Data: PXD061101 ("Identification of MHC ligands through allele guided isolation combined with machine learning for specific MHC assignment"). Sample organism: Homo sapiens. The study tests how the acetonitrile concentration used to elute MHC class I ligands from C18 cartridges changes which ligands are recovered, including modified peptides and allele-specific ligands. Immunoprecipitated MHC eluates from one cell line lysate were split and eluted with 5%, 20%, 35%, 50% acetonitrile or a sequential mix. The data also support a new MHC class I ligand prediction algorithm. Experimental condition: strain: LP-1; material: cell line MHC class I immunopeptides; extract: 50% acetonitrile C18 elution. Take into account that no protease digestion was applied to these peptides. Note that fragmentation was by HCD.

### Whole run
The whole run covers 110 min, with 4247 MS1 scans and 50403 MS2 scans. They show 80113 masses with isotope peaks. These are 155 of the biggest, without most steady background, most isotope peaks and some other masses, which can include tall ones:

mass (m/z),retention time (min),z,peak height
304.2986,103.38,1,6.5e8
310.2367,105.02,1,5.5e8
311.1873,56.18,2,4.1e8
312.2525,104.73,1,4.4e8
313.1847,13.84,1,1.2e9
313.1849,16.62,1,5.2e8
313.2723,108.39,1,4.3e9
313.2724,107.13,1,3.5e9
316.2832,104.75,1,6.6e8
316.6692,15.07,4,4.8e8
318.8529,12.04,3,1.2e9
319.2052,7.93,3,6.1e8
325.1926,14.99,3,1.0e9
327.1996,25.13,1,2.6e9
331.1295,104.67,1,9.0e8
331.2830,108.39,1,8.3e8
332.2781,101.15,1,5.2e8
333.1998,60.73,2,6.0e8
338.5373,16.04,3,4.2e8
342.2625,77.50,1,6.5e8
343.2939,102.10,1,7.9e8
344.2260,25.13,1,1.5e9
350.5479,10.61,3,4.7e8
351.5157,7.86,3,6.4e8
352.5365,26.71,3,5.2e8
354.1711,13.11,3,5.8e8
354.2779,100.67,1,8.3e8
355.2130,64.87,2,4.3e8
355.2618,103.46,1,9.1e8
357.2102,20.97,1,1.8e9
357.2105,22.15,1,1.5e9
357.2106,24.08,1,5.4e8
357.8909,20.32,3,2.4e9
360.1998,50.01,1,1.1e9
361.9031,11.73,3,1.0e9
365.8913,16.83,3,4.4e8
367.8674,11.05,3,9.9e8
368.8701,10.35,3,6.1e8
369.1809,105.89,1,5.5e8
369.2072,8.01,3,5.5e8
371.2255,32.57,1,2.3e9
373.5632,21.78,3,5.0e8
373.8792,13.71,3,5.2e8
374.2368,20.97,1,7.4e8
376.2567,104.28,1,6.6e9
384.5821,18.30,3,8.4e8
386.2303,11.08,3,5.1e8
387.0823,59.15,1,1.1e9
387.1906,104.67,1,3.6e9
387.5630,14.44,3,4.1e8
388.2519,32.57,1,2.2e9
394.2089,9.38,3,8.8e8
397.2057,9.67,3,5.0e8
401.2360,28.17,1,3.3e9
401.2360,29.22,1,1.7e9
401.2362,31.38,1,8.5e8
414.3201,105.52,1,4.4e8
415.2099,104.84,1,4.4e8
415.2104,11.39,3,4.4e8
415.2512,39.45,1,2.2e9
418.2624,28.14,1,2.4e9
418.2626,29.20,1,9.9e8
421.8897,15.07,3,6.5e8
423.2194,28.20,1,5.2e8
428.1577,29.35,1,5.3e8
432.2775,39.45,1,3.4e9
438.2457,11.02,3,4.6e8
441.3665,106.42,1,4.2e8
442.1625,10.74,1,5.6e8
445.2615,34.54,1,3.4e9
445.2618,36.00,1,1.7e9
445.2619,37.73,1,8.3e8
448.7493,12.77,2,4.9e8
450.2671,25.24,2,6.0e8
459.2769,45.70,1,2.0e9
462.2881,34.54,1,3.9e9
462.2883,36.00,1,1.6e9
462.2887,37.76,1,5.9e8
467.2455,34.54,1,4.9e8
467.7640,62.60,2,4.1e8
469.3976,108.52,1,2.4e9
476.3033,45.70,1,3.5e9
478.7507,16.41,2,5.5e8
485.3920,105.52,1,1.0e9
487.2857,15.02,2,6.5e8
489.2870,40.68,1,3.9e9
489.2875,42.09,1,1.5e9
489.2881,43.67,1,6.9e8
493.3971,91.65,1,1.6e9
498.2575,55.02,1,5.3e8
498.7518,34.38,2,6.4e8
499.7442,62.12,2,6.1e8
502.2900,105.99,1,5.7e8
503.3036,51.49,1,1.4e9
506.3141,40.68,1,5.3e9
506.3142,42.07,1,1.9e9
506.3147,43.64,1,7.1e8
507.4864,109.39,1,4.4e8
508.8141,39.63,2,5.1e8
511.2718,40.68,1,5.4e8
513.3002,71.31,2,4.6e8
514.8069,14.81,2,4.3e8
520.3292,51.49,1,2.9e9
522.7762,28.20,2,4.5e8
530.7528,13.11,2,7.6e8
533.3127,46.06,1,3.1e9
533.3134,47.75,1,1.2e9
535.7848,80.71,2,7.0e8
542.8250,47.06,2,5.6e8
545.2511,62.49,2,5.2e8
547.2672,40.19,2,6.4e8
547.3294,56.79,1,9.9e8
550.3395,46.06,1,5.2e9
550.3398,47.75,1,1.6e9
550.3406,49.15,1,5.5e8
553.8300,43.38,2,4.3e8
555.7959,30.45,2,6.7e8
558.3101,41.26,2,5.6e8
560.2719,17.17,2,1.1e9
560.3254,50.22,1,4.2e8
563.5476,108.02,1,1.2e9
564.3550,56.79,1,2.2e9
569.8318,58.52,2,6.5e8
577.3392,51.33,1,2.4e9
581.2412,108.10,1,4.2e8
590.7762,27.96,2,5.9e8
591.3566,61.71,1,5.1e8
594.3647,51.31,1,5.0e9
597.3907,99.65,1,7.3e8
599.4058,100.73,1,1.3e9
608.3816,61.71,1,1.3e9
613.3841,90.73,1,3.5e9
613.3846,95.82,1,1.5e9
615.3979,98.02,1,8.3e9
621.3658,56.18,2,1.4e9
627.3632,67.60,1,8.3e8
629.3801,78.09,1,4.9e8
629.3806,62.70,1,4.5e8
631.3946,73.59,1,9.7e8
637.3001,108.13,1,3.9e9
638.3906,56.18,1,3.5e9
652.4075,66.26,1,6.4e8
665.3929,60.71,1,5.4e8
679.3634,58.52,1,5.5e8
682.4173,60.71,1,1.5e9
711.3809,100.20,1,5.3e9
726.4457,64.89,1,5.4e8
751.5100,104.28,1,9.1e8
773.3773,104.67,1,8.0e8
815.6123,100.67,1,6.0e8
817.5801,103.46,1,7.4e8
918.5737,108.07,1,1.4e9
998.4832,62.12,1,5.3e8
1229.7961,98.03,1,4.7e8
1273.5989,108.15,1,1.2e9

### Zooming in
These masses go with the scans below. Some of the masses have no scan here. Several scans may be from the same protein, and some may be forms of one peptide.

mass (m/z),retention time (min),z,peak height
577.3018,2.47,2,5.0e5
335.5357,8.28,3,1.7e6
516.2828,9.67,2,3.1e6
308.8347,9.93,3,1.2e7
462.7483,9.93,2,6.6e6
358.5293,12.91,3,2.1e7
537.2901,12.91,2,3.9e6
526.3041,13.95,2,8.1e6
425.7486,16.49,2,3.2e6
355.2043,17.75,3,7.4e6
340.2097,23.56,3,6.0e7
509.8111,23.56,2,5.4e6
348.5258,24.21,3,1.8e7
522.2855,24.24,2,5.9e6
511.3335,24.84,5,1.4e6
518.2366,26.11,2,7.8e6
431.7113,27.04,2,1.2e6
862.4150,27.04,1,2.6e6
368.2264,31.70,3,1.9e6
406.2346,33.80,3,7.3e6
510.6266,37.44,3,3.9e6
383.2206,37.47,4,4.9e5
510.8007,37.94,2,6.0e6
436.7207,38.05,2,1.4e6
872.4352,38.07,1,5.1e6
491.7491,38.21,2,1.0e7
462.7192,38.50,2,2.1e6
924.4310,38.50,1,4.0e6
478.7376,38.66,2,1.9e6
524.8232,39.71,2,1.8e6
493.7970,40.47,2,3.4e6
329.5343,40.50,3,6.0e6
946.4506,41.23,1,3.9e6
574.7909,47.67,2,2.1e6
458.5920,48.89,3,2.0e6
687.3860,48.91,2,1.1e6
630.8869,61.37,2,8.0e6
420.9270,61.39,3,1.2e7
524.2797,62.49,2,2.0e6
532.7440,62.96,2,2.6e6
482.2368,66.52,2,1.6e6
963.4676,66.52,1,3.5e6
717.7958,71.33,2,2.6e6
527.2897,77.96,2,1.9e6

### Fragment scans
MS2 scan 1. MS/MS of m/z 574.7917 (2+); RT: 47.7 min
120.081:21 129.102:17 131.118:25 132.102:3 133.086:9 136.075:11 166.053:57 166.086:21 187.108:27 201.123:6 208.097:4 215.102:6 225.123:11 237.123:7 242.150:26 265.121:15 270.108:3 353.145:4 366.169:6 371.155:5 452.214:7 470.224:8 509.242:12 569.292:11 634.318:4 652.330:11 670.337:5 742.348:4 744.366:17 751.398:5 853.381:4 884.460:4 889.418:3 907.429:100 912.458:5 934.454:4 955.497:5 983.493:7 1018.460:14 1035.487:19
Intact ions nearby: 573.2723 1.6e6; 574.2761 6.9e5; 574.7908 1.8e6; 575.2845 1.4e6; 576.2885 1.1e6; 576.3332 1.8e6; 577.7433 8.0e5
Assignment: IQYSRYTAF
Match probability: 99%
Not ruled out: none
From: PAX-interacting protein 1 (PAXIP1, Q6ZW49)
Peak annotations:
| m/z | ion |
|---|---|
| 907.43 | y7 |
| 242.15 | b2 |
| 120.08 | imm. F |
| 166.09 | y1 |
| 1035.49 | y8 |
| 744.37 | y6 |
| 1018.46 | y8-NH3 |
| 509.24 | y8-H2O 2+ |
| 225.12 | b2-NH3 |
| 136.08 | imm. Y |
| 237.12 | y2 |
| 983.49 | b8 |
| 912.46 | b7 |
| 955.50 | a8 |
| 884.46 | a7 |
| 889.42 | y7-H2O |

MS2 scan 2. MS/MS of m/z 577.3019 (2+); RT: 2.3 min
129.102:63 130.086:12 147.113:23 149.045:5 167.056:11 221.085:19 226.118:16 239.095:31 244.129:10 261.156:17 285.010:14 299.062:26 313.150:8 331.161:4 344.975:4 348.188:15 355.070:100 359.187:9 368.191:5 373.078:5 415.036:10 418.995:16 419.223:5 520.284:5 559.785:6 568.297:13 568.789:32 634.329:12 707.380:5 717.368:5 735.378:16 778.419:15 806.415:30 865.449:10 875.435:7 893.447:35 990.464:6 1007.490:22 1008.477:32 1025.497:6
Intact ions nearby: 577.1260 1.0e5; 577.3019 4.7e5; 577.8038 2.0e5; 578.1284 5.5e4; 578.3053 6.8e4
Assignment: RLSYNTASNK
Match probability: 99%
Not ruled out: none
From: Large ribosomal subunit protein eL34 (RPL34, P49207)
Peak annotations:
| m/z | ion |
|---|---|
| 129.10 | y1-H2O |
| 893.45 | b8 |
| 568.79 | prec-NH3 2+ |
| 806.42 | b7 |
| 147.11 | y1 |
| 1007.49 | b9 |
| 261.16 | y2 |
| 735.38 | b6 |
| 778.42 | a7 |
| 348.19 | y3 |
| 568.30 | prec-H2O 2+ |
| 130.09 | y1-NH3 |
| 634.33 | b5 |
| 244.13 | y2-NH3 |
| 865.45 | a8 |
| 359.19 | b6-H2O 2+ |
| 875.44 | b8-H2O |
| 990.46 | b9-NH3 |
| 717.37 | b6-H2O |
| 419.22 | y4 |
| 368.19 | b6 2+ |
| 520.28 | b4 |
| 707.38 | a6 |
| 331.16 | y3-NH3 |

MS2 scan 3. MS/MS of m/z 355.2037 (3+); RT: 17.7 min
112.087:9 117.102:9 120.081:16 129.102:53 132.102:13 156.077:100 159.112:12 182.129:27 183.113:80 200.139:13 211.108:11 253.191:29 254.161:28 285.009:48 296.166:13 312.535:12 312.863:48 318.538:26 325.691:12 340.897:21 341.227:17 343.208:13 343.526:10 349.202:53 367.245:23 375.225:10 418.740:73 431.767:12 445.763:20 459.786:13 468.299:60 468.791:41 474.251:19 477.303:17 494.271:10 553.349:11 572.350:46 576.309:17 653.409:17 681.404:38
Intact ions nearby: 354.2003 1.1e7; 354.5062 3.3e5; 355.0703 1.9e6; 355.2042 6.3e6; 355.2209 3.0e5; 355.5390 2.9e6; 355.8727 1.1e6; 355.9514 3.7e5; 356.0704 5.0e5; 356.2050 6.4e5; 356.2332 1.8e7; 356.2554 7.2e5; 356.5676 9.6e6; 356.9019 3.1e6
Assignment: QVSVRPLQH
Match probability: 99%
Not ruled out: none
From: Dolichyl-diphosphooligosaccharide--protein glycosyltransferase 48 kDa subunit (DDOST, P39656)
Peak annotations:
| m/z | ion |
|---|---|
| 156.08 | y1 |
| 418.74 | y7 2+ |
| 349.20 | prec-H2O 3+ |
| 367.25 | internal-RPL |
| 445.76 | b8-H2O 2+ |
| 200.14 | a2 |
| 343.21 | internal-SVR |
| 325.69 | y5 2+ |
| 211.11 | b2-NH3 |
| 375.23 | y6 2+ |
| 494.27 | y4 |
| 112.09 | imm. R-NH3 |

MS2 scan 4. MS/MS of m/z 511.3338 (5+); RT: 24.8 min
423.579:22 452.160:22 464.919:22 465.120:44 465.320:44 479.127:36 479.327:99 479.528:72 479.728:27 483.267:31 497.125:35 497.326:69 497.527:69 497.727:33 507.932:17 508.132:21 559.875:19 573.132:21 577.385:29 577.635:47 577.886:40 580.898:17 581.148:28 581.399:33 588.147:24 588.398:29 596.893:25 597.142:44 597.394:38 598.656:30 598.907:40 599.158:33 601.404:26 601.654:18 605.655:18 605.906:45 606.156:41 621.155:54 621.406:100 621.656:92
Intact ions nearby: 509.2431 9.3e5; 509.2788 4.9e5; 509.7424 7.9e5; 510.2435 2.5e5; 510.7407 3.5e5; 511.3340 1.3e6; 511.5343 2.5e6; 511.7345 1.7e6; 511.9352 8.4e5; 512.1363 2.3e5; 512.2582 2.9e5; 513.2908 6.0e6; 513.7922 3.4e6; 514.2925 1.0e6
Assignment: unknown

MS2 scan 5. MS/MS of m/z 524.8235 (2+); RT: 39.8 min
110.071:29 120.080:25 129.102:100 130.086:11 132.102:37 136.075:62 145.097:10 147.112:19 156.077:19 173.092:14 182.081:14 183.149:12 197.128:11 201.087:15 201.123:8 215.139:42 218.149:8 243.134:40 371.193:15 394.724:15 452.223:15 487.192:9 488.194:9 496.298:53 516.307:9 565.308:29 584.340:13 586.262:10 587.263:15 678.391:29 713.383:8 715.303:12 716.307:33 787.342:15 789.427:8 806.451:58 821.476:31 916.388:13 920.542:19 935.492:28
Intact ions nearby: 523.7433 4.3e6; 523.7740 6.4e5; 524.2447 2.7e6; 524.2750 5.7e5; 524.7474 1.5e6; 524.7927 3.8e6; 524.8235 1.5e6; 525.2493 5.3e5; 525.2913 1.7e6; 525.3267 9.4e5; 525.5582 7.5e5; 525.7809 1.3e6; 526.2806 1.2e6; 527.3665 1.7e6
Assignment: KVLETFLAK
Match probability: 90%
Not ruled out: none
From: E3 ubiquitin/ISG15 ligase TRIM25 (TRIM25, Q14258)
Peak annotations:
| m/z | ion |
|---|---|
| 129.10 | y1-H2O |
| 821.48 | y7 |
| 120.08 | imm. F |
| 147.11 | y1 |
| 920.54 | y8 |
| 130.09 | y1-NH3 |
| 516.31 | prec-NH3 2+ |
| 218.15 | y2 |
| 201.12 | y2-NH3 |

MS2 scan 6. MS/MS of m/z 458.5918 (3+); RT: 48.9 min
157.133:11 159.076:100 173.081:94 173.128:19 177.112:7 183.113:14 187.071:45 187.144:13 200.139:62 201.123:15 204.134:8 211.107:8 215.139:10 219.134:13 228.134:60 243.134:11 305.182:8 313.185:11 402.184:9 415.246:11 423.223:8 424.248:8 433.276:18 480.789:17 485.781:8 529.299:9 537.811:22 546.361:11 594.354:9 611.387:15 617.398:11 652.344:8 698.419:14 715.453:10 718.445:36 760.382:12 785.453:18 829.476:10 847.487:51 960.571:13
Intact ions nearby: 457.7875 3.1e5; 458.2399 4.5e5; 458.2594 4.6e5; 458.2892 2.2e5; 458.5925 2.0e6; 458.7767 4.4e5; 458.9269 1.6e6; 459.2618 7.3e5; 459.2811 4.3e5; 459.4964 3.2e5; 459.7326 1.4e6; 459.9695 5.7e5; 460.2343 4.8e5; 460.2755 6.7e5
Assignment: DALNIETAIKTKG
Match probability: 99%
Not ruled out: none
From: Annexin A2 (ANXA2, P07355) (or a close relative)
Peak annotations:
| m/z | ion |
|---|---|
| 159.08 | a2 |
| 200.14 | internal-LN-CO |
| 228.13 | internal-LN |
| 847.49 | y8 |
| 187.07 | b2 |
| 718.45 | y7 |
| 537.81 | y10 2+ |
| 433.28 | y4 |
| 480.79 | y9 2+ |
| 960.57 | y9 |
| 617.40 | y6 |
| 546.36 | y5 |
| 243.13 | internal-IE |
| 415.25 | y8-H2O 2+ |
| 829.48 | y8-H2O |
| 215.14 | internal-IE-CO |
| 529.30 | y10-NH3 2+ |
| 594.35 | y11 2+ |
| 305.18 | y3 |
| 424.25 | y8 2+ |
| 204.13 | y2 |

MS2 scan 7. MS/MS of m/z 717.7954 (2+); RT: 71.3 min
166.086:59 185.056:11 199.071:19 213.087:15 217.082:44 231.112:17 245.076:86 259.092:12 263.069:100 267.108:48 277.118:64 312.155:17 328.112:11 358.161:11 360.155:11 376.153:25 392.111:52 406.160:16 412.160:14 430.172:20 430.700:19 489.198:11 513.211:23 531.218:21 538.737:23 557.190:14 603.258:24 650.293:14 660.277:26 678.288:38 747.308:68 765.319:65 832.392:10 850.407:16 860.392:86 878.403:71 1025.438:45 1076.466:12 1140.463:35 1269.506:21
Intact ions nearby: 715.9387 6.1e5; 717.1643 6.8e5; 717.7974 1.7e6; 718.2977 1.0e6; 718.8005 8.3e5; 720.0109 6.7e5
Assignment: HEYTFSIM(ox)DEF
Match probability: 99%
Not ruled out: none
From: Protein Churchill (CHURC1, Q8WUH1)
Peak annotations:
| m/z | ion |
|---|---|
| 263.07 | internal-M(ox)D |
| 860.39 | b7-H2O |
| 245.08 | internal-DE |
| 878.40 | b7 |
| 747.31 | b6-H2O |
| 765.32 | b6 |
| 277.12 | y2-H2O |
| 166.09 | y1 |
| 392.11 | internal-M(ox)DE |
| 267.11 | b2 |
| 1025.44 | b8 |
| 217.08 | internal-DE-CO |
| 678.29 | b5 |
| 1140.46 | b9 |
| 660.28 | b5-H2O |
| 376.15 | internal-IM(ox)D |
| 513.21 | b4-H2O |
| 1269.51 | b10 |
| 531.22 | b4 |
| 430.17 | b3 |
| 430.70 | b7-H2O 2+ |
| 850.41 | a7 |
| 557.19 | y4 |
| 412.16 | b3-H2O |
| 650.29 | a5 |
| 1076.47 | b9-CH4SO |

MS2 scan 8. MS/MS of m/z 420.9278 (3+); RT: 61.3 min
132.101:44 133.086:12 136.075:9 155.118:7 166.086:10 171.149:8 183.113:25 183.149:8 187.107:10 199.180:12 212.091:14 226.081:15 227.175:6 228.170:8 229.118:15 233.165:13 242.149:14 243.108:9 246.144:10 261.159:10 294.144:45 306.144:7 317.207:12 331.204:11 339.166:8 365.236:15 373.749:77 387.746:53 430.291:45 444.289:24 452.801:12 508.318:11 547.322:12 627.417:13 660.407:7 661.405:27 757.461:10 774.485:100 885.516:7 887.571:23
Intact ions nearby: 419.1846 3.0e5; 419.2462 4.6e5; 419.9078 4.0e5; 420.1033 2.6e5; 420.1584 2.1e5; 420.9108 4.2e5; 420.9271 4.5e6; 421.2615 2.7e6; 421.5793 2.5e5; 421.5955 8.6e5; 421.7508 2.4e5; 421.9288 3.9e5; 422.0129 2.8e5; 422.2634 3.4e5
Assignment: KVKSAFLLQNL
Match probability: 99%
Not ruled out: none
From: Hsp70-binding protein 1 (HSPBP1, Q9NZL4)
Peak annotations:
| m/z | ion |
|---|---|
| 774.49 | b7 |
| 387.75 | b7 2+ |
| 132.10 | y1 |
| 661.41 | b6 |
| 444.29 | b8 2+ |
| 887.57 | b8 |
| 229.12 | y2-NH3 |
| 242.15 | internal-LQ |
| 233.17 | internal-FL-CO |
| 199.18 | internal-LL-CO |
| 331.20 | b6 2+ |
| 508.32 | b9 2+ |
| 261.16 | internal-FL |
| 246.14 | y2 |
| 757.46 | b7-NH3 |
| 243.11 | internal-QN |
| 228.17 | b2 |
| 306.14 | internal-SAF |
| 227.18 | internal-LL |

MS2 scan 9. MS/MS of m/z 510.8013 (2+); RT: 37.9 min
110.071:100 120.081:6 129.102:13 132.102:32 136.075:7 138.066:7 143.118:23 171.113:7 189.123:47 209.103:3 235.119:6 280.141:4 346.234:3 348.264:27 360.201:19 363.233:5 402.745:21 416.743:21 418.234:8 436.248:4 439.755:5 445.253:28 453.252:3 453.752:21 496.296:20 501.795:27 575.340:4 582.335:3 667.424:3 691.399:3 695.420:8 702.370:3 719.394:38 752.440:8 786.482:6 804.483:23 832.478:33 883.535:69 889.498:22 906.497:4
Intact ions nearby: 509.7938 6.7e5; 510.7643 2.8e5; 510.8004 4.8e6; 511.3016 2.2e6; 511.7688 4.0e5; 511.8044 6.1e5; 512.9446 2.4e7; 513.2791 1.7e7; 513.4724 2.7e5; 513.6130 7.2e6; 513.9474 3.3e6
Assignment: HPRIASGLGL
Match probability: 99%
Not ruled out: none
From: Glutathione S-transferase 3, mitochondrial (MGST3, O14880)
Peak annotations:
| m/z | ion |
|---|---|
| 110.07 | imm. H |
| 883.54 | y9 |
| 189.12 | y2 |
| 719.39 | b7 |
| 832.48 | b8 |
| 132.10 | y1 |
| 445.25 | b9 2+ |
| 501.80 | prec-H2O 2+ |
| 804.48 | a8 |
| 889.50 | b9 |
| 416.74 | b8 2+ |
| 360.20 | b7 2+ |
| 171.11 | y2-H2O |
| 786.48 | y8 |
| 235.12 | b2 |
| 436.25 | b9-H2O 2+ |
| 575.34 | b5 |
| 582.34 | internal-PRIASG |
| 691.40 | a7 |
| 702.37 | b7-NH3 |

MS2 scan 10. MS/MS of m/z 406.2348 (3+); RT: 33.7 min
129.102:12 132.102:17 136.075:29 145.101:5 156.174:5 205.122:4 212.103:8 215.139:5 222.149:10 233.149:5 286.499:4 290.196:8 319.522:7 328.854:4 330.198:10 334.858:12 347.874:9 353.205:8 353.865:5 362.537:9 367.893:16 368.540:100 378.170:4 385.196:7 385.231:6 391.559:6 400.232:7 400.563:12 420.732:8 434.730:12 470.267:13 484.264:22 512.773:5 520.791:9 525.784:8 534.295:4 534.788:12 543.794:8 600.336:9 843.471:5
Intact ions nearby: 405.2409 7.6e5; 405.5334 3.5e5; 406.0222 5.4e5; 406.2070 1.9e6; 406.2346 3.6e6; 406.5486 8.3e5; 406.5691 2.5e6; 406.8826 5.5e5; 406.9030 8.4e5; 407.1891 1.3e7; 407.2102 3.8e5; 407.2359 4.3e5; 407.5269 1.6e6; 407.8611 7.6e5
Assignment: none found

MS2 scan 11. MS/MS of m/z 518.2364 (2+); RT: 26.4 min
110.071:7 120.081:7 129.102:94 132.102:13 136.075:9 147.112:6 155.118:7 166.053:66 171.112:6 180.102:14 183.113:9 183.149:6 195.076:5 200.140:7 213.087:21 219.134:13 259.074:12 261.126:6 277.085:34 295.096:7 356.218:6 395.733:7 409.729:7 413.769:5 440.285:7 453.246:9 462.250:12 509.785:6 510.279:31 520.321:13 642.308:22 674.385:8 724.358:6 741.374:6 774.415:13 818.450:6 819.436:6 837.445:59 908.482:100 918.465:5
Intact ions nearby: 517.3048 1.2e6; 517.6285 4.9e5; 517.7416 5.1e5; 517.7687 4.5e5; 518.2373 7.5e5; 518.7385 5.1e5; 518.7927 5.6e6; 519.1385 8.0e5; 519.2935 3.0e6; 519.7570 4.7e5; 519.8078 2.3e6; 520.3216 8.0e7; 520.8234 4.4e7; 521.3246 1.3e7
Assignment: TPISNEVEM(ox)
Match probability: 90%
Not ruled out: none
From: Inactive histone-lysine N-methyltransferase 2E (KMT2E, Q8IZD2)
Peak annotations:
| m/z | ion |
|---|---|
| 166.05 | y1 |
| 277.09 | y2-H2O |
| 642.31 | b6 |
| 295.10 | y2 |
| 741.37 | b7 |
| 724.36 | b7-NH3 |
| 171.11 | a2 |
Probable co-eluting peptide: KAYERGISL, 2+, precursor 518.79. Ions: y1 132.10, b2 200.14, y2 219.13, y6 674.39, b7 818.45, y7 837.45, y8 908.48

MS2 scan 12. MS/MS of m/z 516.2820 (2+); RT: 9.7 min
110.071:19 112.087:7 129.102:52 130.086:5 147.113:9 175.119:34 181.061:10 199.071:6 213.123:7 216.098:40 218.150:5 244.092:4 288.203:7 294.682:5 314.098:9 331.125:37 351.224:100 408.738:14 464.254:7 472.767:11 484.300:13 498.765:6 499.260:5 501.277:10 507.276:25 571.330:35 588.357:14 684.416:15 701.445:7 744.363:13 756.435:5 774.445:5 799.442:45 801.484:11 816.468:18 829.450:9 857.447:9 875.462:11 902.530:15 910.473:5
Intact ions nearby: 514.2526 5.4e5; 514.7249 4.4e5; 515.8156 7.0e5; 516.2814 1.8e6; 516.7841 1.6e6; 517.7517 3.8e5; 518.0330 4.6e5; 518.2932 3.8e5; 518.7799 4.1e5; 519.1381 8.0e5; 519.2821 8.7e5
Assignment: SQDLSGRLR
Match probability: 99%
Not ruled out: none
From: DNA dC->dU-editing enzyme APOBEC-3G (APOBEC3G, Q9HC16)
Peak annotations:
| m/z | ion |
|---|---|
| 351.22 | y6 2+ |
| 799.44 | y7-NH3 |
| 216.10 | b2 |
| 331.13 | b3 |
| 571.33 | y5-NH3 |
| 175.12 | y1 |
| 507.28 | prec-H2O 2+ |
| 816.47 | y7 |
| 684.42 | y6-NH3 |
| 588.36 | y5 |
| 408.74 | y7 2+ |
| 484.30 | y4-NH3 |
| 744.36 | b7 |
| 472.77 | y8 2+ |
| 857.45 | b8 |
| 314.10 | b3-NH3 |
| 829.45 | a8 |
| 112.09 | imm. R-NH3 |
| 464.25 | y8-NH3 2+ |
| 701.45 | y6 |
| 288.20 | y2 |
| 199.07 | b2-NH3 |
| 294.68 | y5 2+ |
| 244.09 | internal-QD |

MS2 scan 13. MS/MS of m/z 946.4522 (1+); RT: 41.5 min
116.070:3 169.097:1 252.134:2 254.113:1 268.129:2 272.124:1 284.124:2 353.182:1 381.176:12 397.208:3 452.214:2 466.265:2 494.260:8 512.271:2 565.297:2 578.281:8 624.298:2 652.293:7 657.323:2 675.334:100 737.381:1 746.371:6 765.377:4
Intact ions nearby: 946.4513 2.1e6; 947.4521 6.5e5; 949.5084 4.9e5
Assignment: EAAPPGELY
Match probability: 99%
Not ruled out: none
From: HIRA-interacting protein 3 (HIRIP3, Q9BW71)
Peak annotations:
| m/z | ion |
|---|---|
| 675.33 | y6 |
| 381.18 | internal-PPGE |
| 494.26 | internal-PPGEL |
| 578.28 | y5 |
| 652.29 | b7 |
| 746.37 | y7 |
| 765.38 | b8 |
| 397.21 | internal-PGEL |
| 252.13 | internal-PPG |
| 657.32 | y6-H2O |
| 284.12 | internal-PGE |
| 624.30 | a7 |
| 272.12 | b3 |
| 169.10 | internal-AP |
| 737.38 | a8 |

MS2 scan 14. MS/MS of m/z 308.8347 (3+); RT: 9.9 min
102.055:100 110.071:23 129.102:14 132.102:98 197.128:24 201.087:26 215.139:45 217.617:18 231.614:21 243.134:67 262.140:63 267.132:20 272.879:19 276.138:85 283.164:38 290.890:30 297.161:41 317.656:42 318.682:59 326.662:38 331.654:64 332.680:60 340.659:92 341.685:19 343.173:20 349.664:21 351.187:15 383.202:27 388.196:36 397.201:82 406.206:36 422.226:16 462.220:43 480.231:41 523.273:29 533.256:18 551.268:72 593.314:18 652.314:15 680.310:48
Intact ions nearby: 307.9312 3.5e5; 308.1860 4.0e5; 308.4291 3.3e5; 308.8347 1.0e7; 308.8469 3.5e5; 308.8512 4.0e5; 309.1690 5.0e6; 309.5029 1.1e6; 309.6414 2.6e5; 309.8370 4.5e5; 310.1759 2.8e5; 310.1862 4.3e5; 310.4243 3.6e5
Assignment: LEGRHAEL
Match probability: 99%
Not ruled out: none
From: DNA dC->dU-editing enzyme APOBEC-3G (APOBEC3G, Q9HC16)
Peak annotations:
| m/z | ion |
|---|---|
| 102.06 | imm. E |
| 132.10 | y1 |
| 397.20 | b7 2+ |
| 243.13 | b2 |
| 332.68 | b6 2+ |
| 215.14 | a2 |
| 297.16 | b5 2+ |
| 480.23 | internal-EGRH |
| 406.21 | y7 2+ |
| 388.20 | b7-H2O 2+ |
| 110.07 | imm. H |
| 343.17 | internal-EGR |
| 341.69 | y6 2+ |
| 593.31 | b5 |
| 422.23 | internal-GRHA |
| 351.19 | internal-GRH |

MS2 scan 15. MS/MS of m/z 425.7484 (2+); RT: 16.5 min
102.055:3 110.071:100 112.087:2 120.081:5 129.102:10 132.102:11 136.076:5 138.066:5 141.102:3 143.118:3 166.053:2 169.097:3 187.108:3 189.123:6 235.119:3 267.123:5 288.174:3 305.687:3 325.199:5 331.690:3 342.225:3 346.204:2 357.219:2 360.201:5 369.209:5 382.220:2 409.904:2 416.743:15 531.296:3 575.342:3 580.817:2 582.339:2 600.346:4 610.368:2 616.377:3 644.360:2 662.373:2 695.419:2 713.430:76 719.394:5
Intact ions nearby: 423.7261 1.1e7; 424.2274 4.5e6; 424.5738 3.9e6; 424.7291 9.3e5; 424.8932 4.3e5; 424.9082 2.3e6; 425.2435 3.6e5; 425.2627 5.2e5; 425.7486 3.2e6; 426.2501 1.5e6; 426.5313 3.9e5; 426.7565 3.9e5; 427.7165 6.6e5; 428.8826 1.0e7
Compared with scan 9, this peptide measures about 170.11 Da lighter. The peaks in common include that scan's b2, b5, b7, b7 2+, y1 and y2. Shifted by that mass, divided by the ion's charge: scan 9's b8 to 662.37 (b6 here), b8 2+ to 331.69 (b6 2+ here), y8 to 616.38 (y6 here), y9 to 713.43 (y7 here).
Assignment: HPRIASGL
Match probability: 80%
Not ruled out: none of these (20%)
From: Glutathione S-transferase 3, mitochondrial (MGST3, O14880), if the peptide is right
Peak annotations:
| m/z | ion |
|---|---|
| 110.07 | imm. H |
| 713.43 | y7 |
| 416.74 | prec-H2O 2+ |
| 132.10 | y1 |
| 189.12 | y2 |
| 719.39 | b7 |
| 360.20 | b7 2+ |
| 235.12 | b2 |
| 288.17 | b5 2+ |
| 616.38 | y6 |
| 331.69 | b6 2+ |
| 575.34 | b5 |
| 357.22 | y7 2+ |
| 644.36 | b6-H2O |
| 582.34 | internal-PRIASG |
| 112.09 | imm. R-NH3 |
| 662.37 | b6 |
| 695.42 | y7-H2O |

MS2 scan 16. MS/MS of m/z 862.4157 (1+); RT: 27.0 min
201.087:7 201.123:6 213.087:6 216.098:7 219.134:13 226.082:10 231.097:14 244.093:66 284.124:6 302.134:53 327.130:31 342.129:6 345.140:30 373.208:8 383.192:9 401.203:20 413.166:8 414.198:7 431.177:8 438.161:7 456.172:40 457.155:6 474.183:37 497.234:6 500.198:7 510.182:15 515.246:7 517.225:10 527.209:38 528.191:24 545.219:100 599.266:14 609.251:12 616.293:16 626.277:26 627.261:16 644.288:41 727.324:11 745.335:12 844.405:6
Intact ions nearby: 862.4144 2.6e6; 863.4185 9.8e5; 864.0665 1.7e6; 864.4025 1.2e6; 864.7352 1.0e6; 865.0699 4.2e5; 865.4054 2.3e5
Assignment: NETEAVTV
Match probability: 99%
Not ruled out: none
From: BAR/IMD domain-containing adapter protein 2-like 1 (BAIAP2L1, Q9UHR4)
Peak annotations:
| m/z | ion |
|---|---|
| 545.22 | b5 |
| 244.09 | b2 |
| 302.13 | internal-TEA |
| 644.29 | b6 |
| 456.17 | b4-H2O |
| 527.21 | b5-H2O |
| 474.18 | b4 |
| 345.14 | b3 |
| 626.28 | b6-H2O |
| 528.19 | b5-NH3 |
| 401.20 | internal-TEAV |
| 627.26 | b6-NH3 |
| 616.29 | a6 |
| 231.10 | internal-ET |
| 219.13 | y2 |
| 745.34 | b7 |
| 727.32 | b7-H2O |
| 517.23 | a5 |
| 431.18 | internal-ETEA |
| 216.10 | a2 |
| 201.09 | internal-EA |
| 213.09 | internal-ET-H2O |
| 201.12 | y2-H2O |
| 844.41 | prec-H2O |
| 457.16 | b4-NH3 |
| 284.12 | internal-TEA-H2O |

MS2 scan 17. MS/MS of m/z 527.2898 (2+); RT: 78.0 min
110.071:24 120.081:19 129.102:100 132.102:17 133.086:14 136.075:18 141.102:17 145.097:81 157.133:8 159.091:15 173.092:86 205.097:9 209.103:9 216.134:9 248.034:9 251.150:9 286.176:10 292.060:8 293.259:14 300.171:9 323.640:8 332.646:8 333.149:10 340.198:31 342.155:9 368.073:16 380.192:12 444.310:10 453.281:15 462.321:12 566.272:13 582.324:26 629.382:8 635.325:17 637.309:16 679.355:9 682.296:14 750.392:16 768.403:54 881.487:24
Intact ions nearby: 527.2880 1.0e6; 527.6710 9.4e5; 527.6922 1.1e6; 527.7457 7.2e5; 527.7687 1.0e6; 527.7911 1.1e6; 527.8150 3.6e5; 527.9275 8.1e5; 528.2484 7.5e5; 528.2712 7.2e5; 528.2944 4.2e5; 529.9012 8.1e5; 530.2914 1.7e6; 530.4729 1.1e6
Assignment: TALWELHAL
Match probability: 99%
Not ruled out: none
From: Nucleolar complex protein 3 homolog (NOC3L, Q8WTT2)
Peak annotations:
| m/z | ion |
|---|---|
| 173.09 | b2 |
| 145.10 | a2 |
| 768.40 | y6 |
| 340.20 | y3 |
| 582.32 | y5 |
| 881.49 | y7 |
| 110.07 | imm. H |
| 132.10 | y1 |
| 750.39 | y6-H2O |
| 453.28 | y4 |
| 159.09 | imm. W |
| 566.27 | internal-WELH |
| 380.19 | internal-ELH |
| 286.18 | b3 |
| 209.10 | internal-HA |
| 300.17 | internal-LW |
| 251.15 | internal-LH |

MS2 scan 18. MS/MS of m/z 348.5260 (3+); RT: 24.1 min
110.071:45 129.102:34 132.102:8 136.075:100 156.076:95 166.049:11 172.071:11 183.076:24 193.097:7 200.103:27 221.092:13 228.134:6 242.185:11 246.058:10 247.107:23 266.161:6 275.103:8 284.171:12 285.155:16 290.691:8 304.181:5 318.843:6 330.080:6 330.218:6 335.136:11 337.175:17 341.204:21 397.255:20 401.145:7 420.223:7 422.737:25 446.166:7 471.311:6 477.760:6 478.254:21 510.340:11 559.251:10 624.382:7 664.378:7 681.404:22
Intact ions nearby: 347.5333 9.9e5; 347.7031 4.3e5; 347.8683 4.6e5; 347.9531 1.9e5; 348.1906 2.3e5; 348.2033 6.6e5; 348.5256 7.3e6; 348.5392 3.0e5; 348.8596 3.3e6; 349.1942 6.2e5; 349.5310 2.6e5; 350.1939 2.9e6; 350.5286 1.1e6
Assignment: AQYGNILKH
Match probability: 99%
Not ruled out: none
From: Nucleoporin NUP35 (NUP35, Q8NFH5)
Peak annotations:
| m/z | ion |
|---|---|
| 136.08 | imm. Y |
| 156.08 | y1 |
| 110.07 | imm. H |
| 200.10 | b2 |
| 422.74 | y7 2+ |
| 183.08 | b2-NH3 |
| 681.40 | y6 |
| 341.20 | y6 2+ |
| 478.25 | y8-NH3 2+ |
| 397.26 | y3 |
| 285.16 | internal-GNI |
| 221.09 | internal-YG |
| 284.17 | y2 |
| 335.14 | internal-YGN |
| 172.07 | internal-GN |
| 510.34 | y4 |
| 242.19 | internal-LK |
| 624.38 | y5 |
| 193.10 | internal-YG-CO |
| 664.38 | y6-NH3 |
| 266.16 | y2-H2O |
| 228.13 | internal-NI |
| 304.18 | y5-NH3 2+ |

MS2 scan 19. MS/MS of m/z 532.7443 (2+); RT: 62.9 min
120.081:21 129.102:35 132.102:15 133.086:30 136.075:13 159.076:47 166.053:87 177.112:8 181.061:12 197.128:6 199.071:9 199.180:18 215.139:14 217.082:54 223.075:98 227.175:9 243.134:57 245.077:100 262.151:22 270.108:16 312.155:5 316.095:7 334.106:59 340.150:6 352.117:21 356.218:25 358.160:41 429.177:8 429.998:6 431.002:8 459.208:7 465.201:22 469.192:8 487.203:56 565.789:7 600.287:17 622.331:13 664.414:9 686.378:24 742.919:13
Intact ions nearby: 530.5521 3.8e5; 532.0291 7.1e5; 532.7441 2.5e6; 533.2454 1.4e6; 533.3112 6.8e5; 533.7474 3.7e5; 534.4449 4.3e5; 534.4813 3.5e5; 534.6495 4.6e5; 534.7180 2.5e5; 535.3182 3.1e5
Assignment: DELEIIEGM(ox)
Match probability: 99%
Not ruled out: none
From: 60 kDa heat shock protein, mitochondrial (HSPD1, P10809)
Peak annotations:
| m/z | ion |
|---|---|
| 245.08 | b2 |
| 223.08 | y2 |
| 166.05 | y1 |
| 334.11 | y3-H2O |
| 243.13 | internal-EL |
| 487.20 | b4 |
| 217.08 | a2 |
| 159.08 | y2-CH4SO |
| 358.16 | b3 |
| 356.22 | internal-LEI |
| 465.20 | y4 |
| 352.12 | y3 |
| 199.18 | internal-II-CO |
| 600.29 | b5 |
| 215.14 | internal-EL-CO |
| 227.18 | internal-II |
| 469.19 | b4-H2O |
| 459.21 | a4 |
| 340.15 | b3-H2O |

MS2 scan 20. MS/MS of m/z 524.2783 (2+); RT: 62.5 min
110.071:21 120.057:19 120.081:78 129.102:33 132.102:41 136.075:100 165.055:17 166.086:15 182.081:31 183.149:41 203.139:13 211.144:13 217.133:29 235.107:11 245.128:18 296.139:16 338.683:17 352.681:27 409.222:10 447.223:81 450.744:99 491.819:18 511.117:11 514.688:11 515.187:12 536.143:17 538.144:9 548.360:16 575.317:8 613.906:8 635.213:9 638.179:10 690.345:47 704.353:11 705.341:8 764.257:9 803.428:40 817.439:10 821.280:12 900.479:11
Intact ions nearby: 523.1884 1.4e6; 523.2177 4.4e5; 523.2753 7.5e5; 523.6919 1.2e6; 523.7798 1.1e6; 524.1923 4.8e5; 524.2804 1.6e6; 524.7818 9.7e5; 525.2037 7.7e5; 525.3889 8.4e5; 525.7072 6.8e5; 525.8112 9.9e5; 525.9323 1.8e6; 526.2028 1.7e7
Assignment: FPIDKPPSF
Match probability: 99%
Not ruled out: none
From: Plexin-A3 (PLXNA3, P51805)
Peak annotations:
| m/z | ion |
|---|---|
| 450.74 | y8 2+ |
| 447.22 | y4 |
| 120.08 | imm. F |
| 690.35 | y6 |
| 183.15 | internal-PI-CO |
| 803.43 | y7 |
| 217.13 | a2 |
| 245.13 | b2 |
| 166.09 | y1 |
| 211.14 | internal-PI |
| 900.48 | y8 |
| 235.11 | y2-H2O |
| 575.32 | y5 |

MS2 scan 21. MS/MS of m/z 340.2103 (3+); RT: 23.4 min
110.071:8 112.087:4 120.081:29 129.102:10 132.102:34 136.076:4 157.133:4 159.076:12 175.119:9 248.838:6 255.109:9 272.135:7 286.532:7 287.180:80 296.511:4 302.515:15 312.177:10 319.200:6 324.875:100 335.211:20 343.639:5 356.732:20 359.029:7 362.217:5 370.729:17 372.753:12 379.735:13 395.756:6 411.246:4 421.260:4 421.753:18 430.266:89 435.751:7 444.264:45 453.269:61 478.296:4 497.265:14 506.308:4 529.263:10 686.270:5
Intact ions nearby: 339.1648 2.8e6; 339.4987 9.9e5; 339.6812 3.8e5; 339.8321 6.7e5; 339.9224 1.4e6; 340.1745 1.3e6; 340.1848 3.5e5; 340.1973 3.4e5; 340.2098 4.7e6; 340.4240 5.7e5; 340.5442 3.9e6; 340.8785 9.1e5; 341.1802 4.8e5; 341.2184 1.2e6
Assignment: DRIKRAFL
Match probability: 99%
Not ruled out: none
From: Large ribosomal subunit protein eL34 (RPL34, P49207)
Peak annotations:
| m/z | ion |
|---|---|
| 444.26 | b7 2+ |
| 132.10 | y1 |
| 120.08 | imm. F |
| 335.21 | b5 2+ |
| 370.73 | b6 2+ |
| 255.11 | b2-NH3 |
| 272.14 | b2 |
| 435.75 | b7-NH3 2+ |
| 362.22 | b6-NH3 2+ |
| 112.09 | imm. R-NH3 |
| 506.31 | y4 |

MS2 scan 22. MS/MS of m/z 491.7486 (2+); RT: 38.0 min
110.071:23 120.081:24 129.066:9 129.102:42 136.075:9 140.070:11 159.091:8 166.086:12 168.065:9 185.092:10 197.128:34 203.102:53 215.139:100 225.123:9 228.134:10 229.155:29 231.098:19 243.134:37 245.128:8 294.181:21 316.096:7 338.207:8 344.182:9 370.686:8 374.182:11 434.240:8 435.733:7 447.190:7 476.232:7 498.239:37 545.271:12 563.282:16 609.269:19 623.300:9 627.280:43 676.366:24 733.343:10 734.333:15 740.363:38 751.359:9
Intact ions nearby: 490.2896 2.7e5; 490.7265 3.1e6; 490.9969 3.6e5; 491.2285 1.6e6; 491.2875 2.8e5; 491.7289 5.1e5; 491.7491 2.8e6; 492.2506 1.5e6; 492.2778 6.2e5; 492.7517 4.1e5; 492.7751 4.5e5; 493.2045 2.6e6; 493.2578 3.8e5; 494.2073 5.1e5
Assignment: EIIEGM(ox)KF
Match probability: 99%
Not ruled out: none
From: 60 kDa heat shock protein, mitochondrial (HSPD1, P10809)
Peak annotations:
| m/z | ion |
|---|---|
| 215.14 | a2 |
| 627.28 | y5 |
| 740.36 | y6 |
| 498.24 | y4 |
| 243.13 | b2 |
| 120.08 | imm. F |
| 676.37 | y6-CH4SO |
| 294.18 | y2 |
| 609.27 | y5-H2O |
| 563.28 | y5-CH4SO |
| 166.09 | y1 |
| 225.12 | b2-H2O |
| 434.24 | y4-CH4SO |
| 370.69 | y6 2+ |
| 338.21 | b3-H2O |
| 447.19 | internal-IEGM(ox) |

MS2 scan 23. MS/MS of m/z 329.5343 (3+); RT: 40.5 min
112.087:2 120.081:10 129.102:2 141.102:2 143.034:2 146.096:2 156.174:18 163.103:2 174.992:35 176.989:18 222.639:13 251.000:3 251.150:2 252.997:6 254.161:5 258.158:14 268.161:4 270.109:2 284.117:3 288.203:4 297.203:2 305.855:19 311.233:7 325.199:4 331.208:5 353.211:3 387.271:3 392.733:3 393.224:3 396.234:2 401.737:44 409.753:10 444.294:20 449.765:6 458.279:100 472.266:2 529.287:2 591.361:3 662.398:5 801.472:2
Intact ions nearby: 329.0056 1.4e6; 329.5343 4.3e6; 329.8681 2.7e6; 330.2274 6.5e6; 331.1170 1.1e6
Assignment: APRAFGVRL
Match probability: 99%
Not ruled out: none
From: Rho GTPase-activating protein 23 (ARHGAP23, Q9P227)
Peak annotations:
| m/z | ion |
|---|---|
| 458.28 | y8 2+ |
| 444.29 | y4 |
| 305.86 | y8 3+ |
| 409.75 | y7 2+ |
| 120.08 | imm. F |
| 449.77 | y8-NH3 2+ |
| 662.40 | y6 |
| 254.16 | internal-PR |
| 288.20 | y2 |
| 325.20 | b3 |
| 387.27 | y3 |
| 591.36 | y5 |
| 141.10 | a2 |
| 297.20 | a3 |
| 396.23 | b4 |
| 163.10 | b3 2+ |
| 472.27 | internal-PRAF |
| 801.47 | y7-NH3 |
| 529.29 | internal-PRAFG |
| 112.09 | imm. R-NH3 |

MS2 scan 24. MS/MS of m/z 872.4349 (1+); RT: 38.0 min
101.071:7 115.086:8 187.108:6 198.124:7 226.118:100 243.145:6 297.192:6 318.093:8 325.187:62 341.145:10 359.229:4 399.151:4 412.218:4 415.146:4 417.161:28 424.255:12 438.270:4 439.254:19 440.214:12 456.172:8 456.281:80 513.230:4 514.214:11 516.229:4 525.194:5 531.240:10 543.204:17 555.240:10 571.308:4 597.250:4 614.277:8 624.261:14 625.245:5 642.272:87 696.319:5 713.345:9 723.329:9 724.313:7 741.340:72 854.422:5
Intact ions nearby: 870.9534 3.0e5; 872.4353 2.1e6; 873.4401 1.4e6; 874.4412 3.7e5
Assignment: VSDDPQVL
Match probability: 99%
Not ruled out: none
From: V-type proton ATPase subunit H (ATP6V1H, Q9UI12)
Peak annotations:
| m/z | ion |
|---|---|
| 226.12 | internal-PQ |
| 642.27 | b6 |
| 456.28 | y4 |
| 741.34 | b7 |
| 325.19 | internal-PQV |
| 417.16 | b4 |
| 439.25 | y4-NH3 |
| 624.26 | b6-H2O |
| 440.21 | internal-DPQV |
| 514.21 | b5 |
| 341.15 | internal-DPQ |
| 713.35 | a7 |
| 723.33 | b7-H2O |
| 614.28 | a6 |
| 456.17 | internal-DDPQ |
| 318.09 | internal-SDD |
| 198.12 | internal-PQ-CO |
| 101.07 | imm. Q |
| 724.31 | b7-NH3 |
| 187.11 | b2 |
| 625.25 | b6-NH3 |
| 854.42 | prec-H2O |
| 415.15 | internal-SDDP |
| 438.27 | y4-H2O |
| 399.15 | b4-H2O |
| 571.31 | y5 |
| 359.23 | y3 |

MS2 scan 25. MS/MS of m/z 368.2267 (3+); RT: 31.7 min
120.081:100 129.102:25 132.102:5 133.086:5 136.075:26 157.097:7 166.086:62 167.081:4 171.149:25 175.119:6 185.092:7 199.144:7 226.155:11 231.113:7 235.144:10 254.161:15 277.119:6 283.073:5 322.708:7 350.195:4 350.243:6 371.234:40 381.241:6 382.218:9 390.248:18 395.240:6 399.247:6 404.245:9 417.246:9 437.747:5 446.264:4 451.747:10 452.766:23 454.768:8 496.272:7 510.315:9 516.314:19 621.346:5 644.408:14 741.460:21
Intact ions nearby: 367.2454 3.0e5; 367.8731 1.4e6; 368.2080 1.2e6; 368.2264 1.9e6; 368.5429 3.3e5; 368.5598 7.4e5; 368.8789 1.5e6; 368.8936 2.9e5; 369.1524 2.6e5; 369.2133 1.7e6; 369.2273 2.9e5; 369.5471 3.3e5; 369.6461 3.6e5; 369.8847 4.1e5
Assignment: VVYPKVIER
Match probability: 99%
Not ruled out: none
From: Adenylosuccinate lyase (ADSL, P30566)
Peak annotations:
| m/z | ion |
|---|---|
| 371.23 | y6 2+ |
| 136.08 | imm. Y |
| 171.15 | a2 |
| 452.77 | y7 2+ |
| 741.46 | y6 |
| 516.31 | y4 |
| 644.41 | y5 |
| 417.25 | y3 |
| 199.14 | b2 |
| 322.71 | y5 2+ |
| 175.12 | y1 |

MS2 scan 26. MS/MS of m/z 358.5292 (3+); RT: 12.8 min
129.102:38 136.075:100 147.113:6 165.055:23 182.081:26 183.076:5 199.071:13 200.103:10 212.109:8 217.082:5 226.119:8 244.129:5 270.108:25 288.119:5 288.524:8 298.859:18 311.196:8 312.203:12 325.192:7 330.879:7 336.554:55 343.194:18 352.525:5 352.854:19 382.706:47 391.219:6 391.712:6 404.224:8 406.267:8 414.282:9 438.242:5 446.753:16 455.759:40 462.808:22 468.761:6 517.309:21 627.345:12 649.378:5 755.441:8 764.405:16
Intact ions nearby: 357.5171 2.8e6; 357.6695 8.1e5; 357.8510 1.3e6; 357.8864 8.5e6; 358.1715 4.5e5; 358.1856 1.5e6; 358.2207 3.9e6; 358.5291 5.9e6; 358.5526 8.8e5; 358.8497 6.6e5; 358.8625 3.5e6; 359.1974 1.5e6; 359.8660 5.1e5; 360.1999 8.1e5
Assignment: HERIIDKY
Match probability: 99%
Not ruled out: none
From: Nucleolar complex protein 3 homolog (NOC3L, Q8WTT2)
Peak annotations:
| m/z | ion |
|---|---|
| 136.08 | imm. Y |
| 382.71 | b6 2+ |
| 182.08 | y1 |
| 352.85 | prec-NH3 3+ |
| 446.75 | b7 2+ |
| 764.41 | b6 |
| 212.11 | b3 2+ |
| 325.19 | b5 2+ |
| 468.76 | y7 2+ |
| 649.38 | b5 |
| 352.53 | prec-H2O 3+ |
| 438.24 | b7-NH3 2+ |

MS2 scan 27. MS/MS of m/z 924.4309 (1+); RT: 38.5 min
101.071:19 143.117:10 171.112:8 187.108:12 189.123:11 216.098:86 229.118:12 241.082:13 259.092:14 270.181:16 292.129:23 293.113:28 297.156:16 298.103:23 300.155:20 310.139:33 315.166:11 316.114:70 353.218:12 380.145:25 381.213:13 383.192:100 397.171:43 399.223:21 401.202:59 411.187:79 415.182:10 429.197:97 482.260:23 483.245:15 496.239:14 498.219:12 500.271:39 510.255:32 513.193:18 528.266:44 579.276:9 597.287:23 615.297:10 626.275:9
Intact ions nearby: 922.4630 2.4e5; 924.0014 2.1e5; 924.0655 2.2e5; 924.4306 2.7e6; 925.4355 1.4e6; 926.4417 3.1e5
Assignment: EEGLVSQY
Match probability: 95%
Not ruled out: none
From: Nucleolar complex protein 3 homolog (NOC3L, Q8WTT2)
Peak annotations:
| m/z | ion |
|---|---|
| 429.20 | b4 |
| 216.10 | internal-SQ |
| 411.19 | b4-H2O |
| 316.11 | b3 |
| 401.20 | a4 |
| 528.27 | b5 |
| 397.17 | y3 |
| 500.27 | a5 |
| 310.14 | y2 |
| 510.26 | b5-H2O |
| 292.13 | y2-H2O |
| 597.29 | b6-H2O |
| 399.22 | internal-EGLV |
| 300.16 | internal-EGL |
| 101.07 | imm. Q |
| 270.18 | internal-GLV |
| 297.16 | internal-VSQ-H2O |
| 496.24 | y4 |
| 259.09 | b2 |
| 187.11 | internal-VS |
| 315.17 | internal-VSQ |
| 143.12 | internal-GL-CO |
| 615.30 | b6 |
| 171.11 | internal-GL |

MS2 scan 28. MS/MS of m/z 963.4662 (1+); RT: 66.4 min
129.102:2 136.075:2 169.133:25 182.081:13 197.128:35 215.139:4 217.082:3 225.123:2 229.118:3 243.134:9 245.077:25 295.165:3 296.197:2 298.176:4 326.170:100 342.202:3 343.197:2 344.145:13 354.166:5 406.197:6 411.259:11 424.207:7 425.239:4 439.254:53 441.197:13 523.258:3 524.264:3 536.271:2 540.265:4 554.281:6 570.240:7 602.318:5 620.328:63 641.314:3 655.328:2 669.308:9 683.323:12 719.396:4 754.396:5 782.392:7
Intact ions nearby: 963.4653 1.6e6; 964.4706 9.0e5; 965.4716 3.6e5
Assignment: DEVPVELY
Match probability: 99%
Not ruled out: none
From: Inactive histone-lysine N-methyltransferase 2E (KMT2E, Q8IZD2)
Peak annotations:
| m/z | ion |
|---|---|
| 326.17 | internal-EVP |
| 620.33 | y5 |
| 439.25 | internal-PVEL |
| 245.08 | b2 |
| 344.15 | b3 |
| 182.08 | y1 |
| 441.20 | b4 |
| 669.31 | b6 |
| 782.39 | b7 |
| 424.21 | y3 |
| 406.20 | y3-H2O |
| 602.32 | y5-H2O |
| 754.40 | a7 |
| 425.24 | internal-EVPV |
| 719.40 | y6 |
| 540.27 | b5 |
| 217.08 | a2 |
| 295.17 | y2 |
| 641.31 | a6 |
| 342.20 | internal-VEL |
| 136.08 | imm. Y |
| 296.20 | internal-VPV |

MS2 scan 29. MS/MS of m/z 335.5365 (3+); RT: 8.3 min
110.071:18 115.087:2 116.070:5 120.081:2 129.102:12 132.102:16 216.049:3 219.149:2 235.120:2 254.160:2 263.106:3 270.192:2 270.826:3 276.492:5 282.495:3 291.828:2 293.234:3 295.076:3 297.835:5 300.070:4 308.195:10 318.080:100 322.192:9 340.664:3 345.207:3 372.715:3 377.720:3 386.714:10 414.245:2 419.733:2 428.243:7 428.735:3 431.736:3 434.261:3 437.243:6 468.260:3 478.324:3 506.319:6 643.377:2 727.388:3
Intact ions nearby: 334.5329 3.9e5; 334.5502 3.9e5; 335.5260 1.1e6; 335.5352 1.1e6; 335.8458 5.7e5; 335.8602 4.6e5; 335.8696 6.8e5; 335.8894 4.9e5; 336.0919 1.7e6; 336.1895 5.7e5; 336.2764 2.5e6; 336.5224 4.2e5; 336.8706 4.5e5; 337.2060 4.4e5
Assignment: not identified

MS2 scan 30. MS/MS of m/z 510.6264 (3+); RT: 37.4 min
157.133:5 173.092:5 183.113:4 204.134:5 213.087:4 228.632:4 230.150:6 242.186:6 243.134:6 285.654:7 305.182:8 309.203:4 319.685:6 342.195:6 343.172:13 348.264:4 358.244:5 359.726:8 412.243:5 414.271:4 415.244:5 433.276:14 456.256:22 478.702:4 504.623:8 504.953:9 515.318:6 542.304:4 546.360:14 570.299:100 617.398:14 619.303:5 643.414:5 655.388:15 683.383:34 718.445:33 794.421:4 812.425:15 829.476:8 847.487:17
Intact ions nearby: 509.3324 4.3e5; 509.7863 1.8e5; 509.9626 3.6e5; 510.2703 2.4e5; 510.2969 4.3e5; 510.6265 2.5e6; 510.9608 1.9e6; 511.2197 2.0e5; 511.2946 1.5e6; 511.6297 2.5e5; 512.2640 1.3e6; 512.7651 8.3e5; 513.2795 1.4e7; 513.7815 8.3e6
Compared with scan 6, the neutral mass is about 156.10 Da heavier. Recurring here: that scan's y2, y3, y4, y5, y6, y7 and y8. Shifted by that mass: that scan's b2 to 343.17 (b3 here).
Assignment: RDALNIETAIKTKG
Match probability: 99%
Not ruled out: none
From: Annexin A2 (ANXA2, P07355) (or a close relative)
Peak annotations:
| m/z | ion |
|---|---|
| 570.30 | b5 |
| 683.38 | b6 |
| 718.45 | y7 |
| 456.26 | b4 |
| 847.49 | y8 |
| 812.43 | b7 |
| 655.39 | a6 |
| 433.28 | y4 |
| 617.40 | y6 |
| 546.36 | y5 |
| 343.17 | b3 |
| 504.95 | prec-NH3 3+ |
| 504.62 | prec-H2O 3+ |
| 829.48 | y8-H2O |
| 305.18 | y3 |
| 359.73 | y7 2+ |
| 285.65 | b5 2+ |
| 230.15 | internal-KT |
| 342.20 | b6 2+ |
| 243.13 | internal-IE |
| 242.19 | internal-IK |
| 358.24 | internal-KTK |
| 204.13 | y2 |
| 173.09 | internal-TA |
| 415.24 | y8-H2O 2+ |
| 414.27 | internal-TAIK |
| 794.42 | b7-H2O |
| 542.30 | a5 |
| 309.20 | y6 2+ |
| 228.63 | b4 2+ |

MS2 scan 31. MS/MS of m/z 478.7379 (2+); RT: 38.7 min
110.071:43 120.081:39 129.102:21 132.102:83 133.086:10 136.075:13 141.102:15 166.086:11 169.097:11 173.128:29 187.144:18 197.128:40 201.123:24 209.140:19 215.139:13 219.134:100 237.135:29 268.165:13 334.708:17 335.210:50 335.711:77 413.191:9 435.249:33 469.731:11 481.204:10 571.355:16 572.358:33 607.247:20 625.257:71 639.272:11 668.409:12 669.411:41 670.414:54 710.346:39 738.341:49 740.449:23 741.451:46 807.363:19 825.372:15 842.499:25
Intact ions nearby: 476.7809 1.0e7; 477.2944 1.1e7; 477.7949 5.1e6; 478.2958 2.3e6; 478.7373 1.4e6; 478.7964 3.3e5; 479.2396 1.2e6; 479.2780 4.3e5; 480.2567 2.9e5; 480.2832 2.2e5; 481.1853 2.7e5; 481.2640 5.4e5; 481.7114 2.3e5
Assignment: HVDESGLSL
Match probability: 99%
Not ruled out: none
From: HAUS augmin-like complex subunit 4 (HAUS4, Q9H6D7)
Peak annotations:
| m/z | ion |
|---|---|
| 219.13 | y2 |
| 132.10 | y1 |
| 625.26 | b6 |
| 738.34 | b7 |
| 110.07 | imm. H |
| 710.35 | a7 |
| 237.14 | b2 |
| 201.12 | y2-H2O |
| 607.25 | b6-H2O |
| 209.14 | a2 |
| 807.36 | b8-H2O |
| 825.37 | b8 |
| 469.73 | prec-H2O 2+ |
| 481.20 | b4 |
| 413.19 | b8 2+ |

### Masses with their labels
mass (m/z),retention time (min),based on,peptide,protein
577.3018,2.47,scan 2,RLSYNTASNK,RPL34
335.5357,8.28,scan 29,unlabelled,-
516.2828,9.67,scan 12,SQDLSGRLR,APOBEC3G
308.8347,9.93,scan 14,LEGRHAEL,APOBEC3G
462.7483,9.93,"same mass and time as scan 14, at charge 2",LEGRHAEL,APOBEC3G
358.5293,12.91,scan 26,HERIIDKY,NOC3L
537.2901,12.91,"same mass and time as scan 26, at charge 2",HERIIDKY,NOC3L
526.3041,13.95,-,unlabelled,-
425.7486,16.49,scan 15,HPRIASGL (uncertain),"MGST3, if the peptide is right"
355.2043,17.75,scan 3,QVSVRPLQH,DDOST
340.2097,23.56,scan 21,DRIKRAFL,RPL34
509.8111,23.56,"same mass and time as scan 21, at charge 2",DRIKRAFL,RPL34
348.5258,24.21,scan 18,AQYGNILKH,NUP35
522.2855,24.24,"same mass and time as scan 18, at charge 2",AQYGNILKH,NUP35
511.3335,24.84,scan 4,unlabelled,-
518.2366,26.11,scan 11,TPISNEVEM(ox),KMT2E
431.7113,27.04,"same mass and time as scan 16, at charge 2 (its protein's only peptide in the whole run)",NETEAVTV,BAIAP2L1 (rests on one peptide)
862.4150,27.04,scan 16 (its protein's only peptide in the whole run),NETEAVTV,BAIAP2L1 (rests on one peptide)
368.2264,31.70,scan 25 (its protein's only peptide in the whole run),VVYPKVIER,ADSL (rests on one peptide)
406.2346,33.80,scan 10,unlabelled,-
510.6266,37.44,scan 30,RDALNIETAIKTKG,ANXA2 (or a close relative)
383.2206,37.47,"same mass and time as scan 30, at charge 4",RDALNIETAIKTKG,ANXA2 (or a close relative)
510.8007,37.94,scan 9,HPRIASGLGL,MGST3
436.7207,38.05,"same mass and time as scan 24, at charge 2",VSDDPQVL,ATP6V1H
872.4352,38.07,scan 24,VSDDPQVL,ATP6V1H
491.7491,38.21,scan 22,EIIEGM(ox)KF,HSPD1
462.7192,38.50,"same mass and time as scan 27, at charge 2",EEGLVSQY,NOC3L
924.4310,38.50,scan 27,EEGLVSQY,NOC3L
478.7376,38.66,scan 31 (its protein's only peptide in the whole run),HVDESGLSL,HAUS4 (rests on one peptide)
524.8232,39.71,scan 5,KVLETFLAK,TRIM25
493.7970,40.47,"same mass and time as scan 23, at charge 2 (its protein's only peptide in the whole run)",APRAFGVRL,ARHGAP23 (rests on one peptide)
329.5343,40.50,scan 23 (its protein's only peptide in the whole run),APRAFGVRL,ARHGAP23 (rests on one peptide)
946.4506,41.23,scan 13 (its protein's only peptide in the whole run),EAAPPGELY,HIRIP3 (rests on one peptide)
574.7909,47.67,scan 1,IQYSRYTAF,PAXIP1
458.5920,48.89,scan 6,DALNIETAIKTKG,ANXA2 (or a close relative)
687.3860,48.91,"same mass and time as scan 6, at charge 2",DALNIETAIKTKG,ANXA2 (or a close relative)
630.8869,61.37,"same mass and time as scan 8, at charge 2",KVKSAFLLQNL,HSPBP1
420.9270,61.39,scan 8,KVKSAFLLQNL,HSPBP1
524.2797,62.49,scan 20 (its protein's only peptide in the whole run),FPIDKPPSF,PLXNA3 (rests on one peptide)
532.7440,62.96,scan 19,DELEIIEGM(ox),HSPD1
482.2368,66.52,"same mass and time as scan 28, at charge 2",DEVPVELY,KMT2E
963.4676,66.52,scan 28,DEVPVELY,KMT2E
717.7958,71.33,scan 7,HEYTFSIM(ox)DEF,CHURC1
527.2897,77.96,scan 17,TALWELHAL,NOC3L

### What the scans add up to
- Scans 2 and 21: 2 peptides of Large ribosomal subunit protein eL34 (RPL34, P49207). These scans cover residues 10-19 and 89-96 of its 117 residues.
- Scans 6 and 30: 2 peptides of Annexin A2 (ANXA2, P07355). These scans cover residues 37-50 of its 339 residues. Each could also come from a close relative.
- Scans 11 and 28: 2 peptides of Inactive histone-lysine N-methyltransferase 2E (KMT2E, Q8IZD2). These scans cover residues 196-203 and 553-561 of its 1858 residues.
- Scans 12 and 14: 2 peptides of DNA dC->dU-editing enzyme APOBEC-3G (APOBEC3G, Q9HC16). These scans cover residues 253-260 and 368-376 of its 384 residues.
- Scans 17, 26 and 27: 3 peptides of Nucleolar complex protein 3 homolog (NOC3L, Q8WTT2). These scans cover residues 127-134, 298-305 and 688-696 of its 800 residues.
- Scans 19 and 22: 2 peptides of 60 kDa heat shock protein, mitochondrial (HSPD1, P10809). These scans cover residues 209-219 of its 573 residues.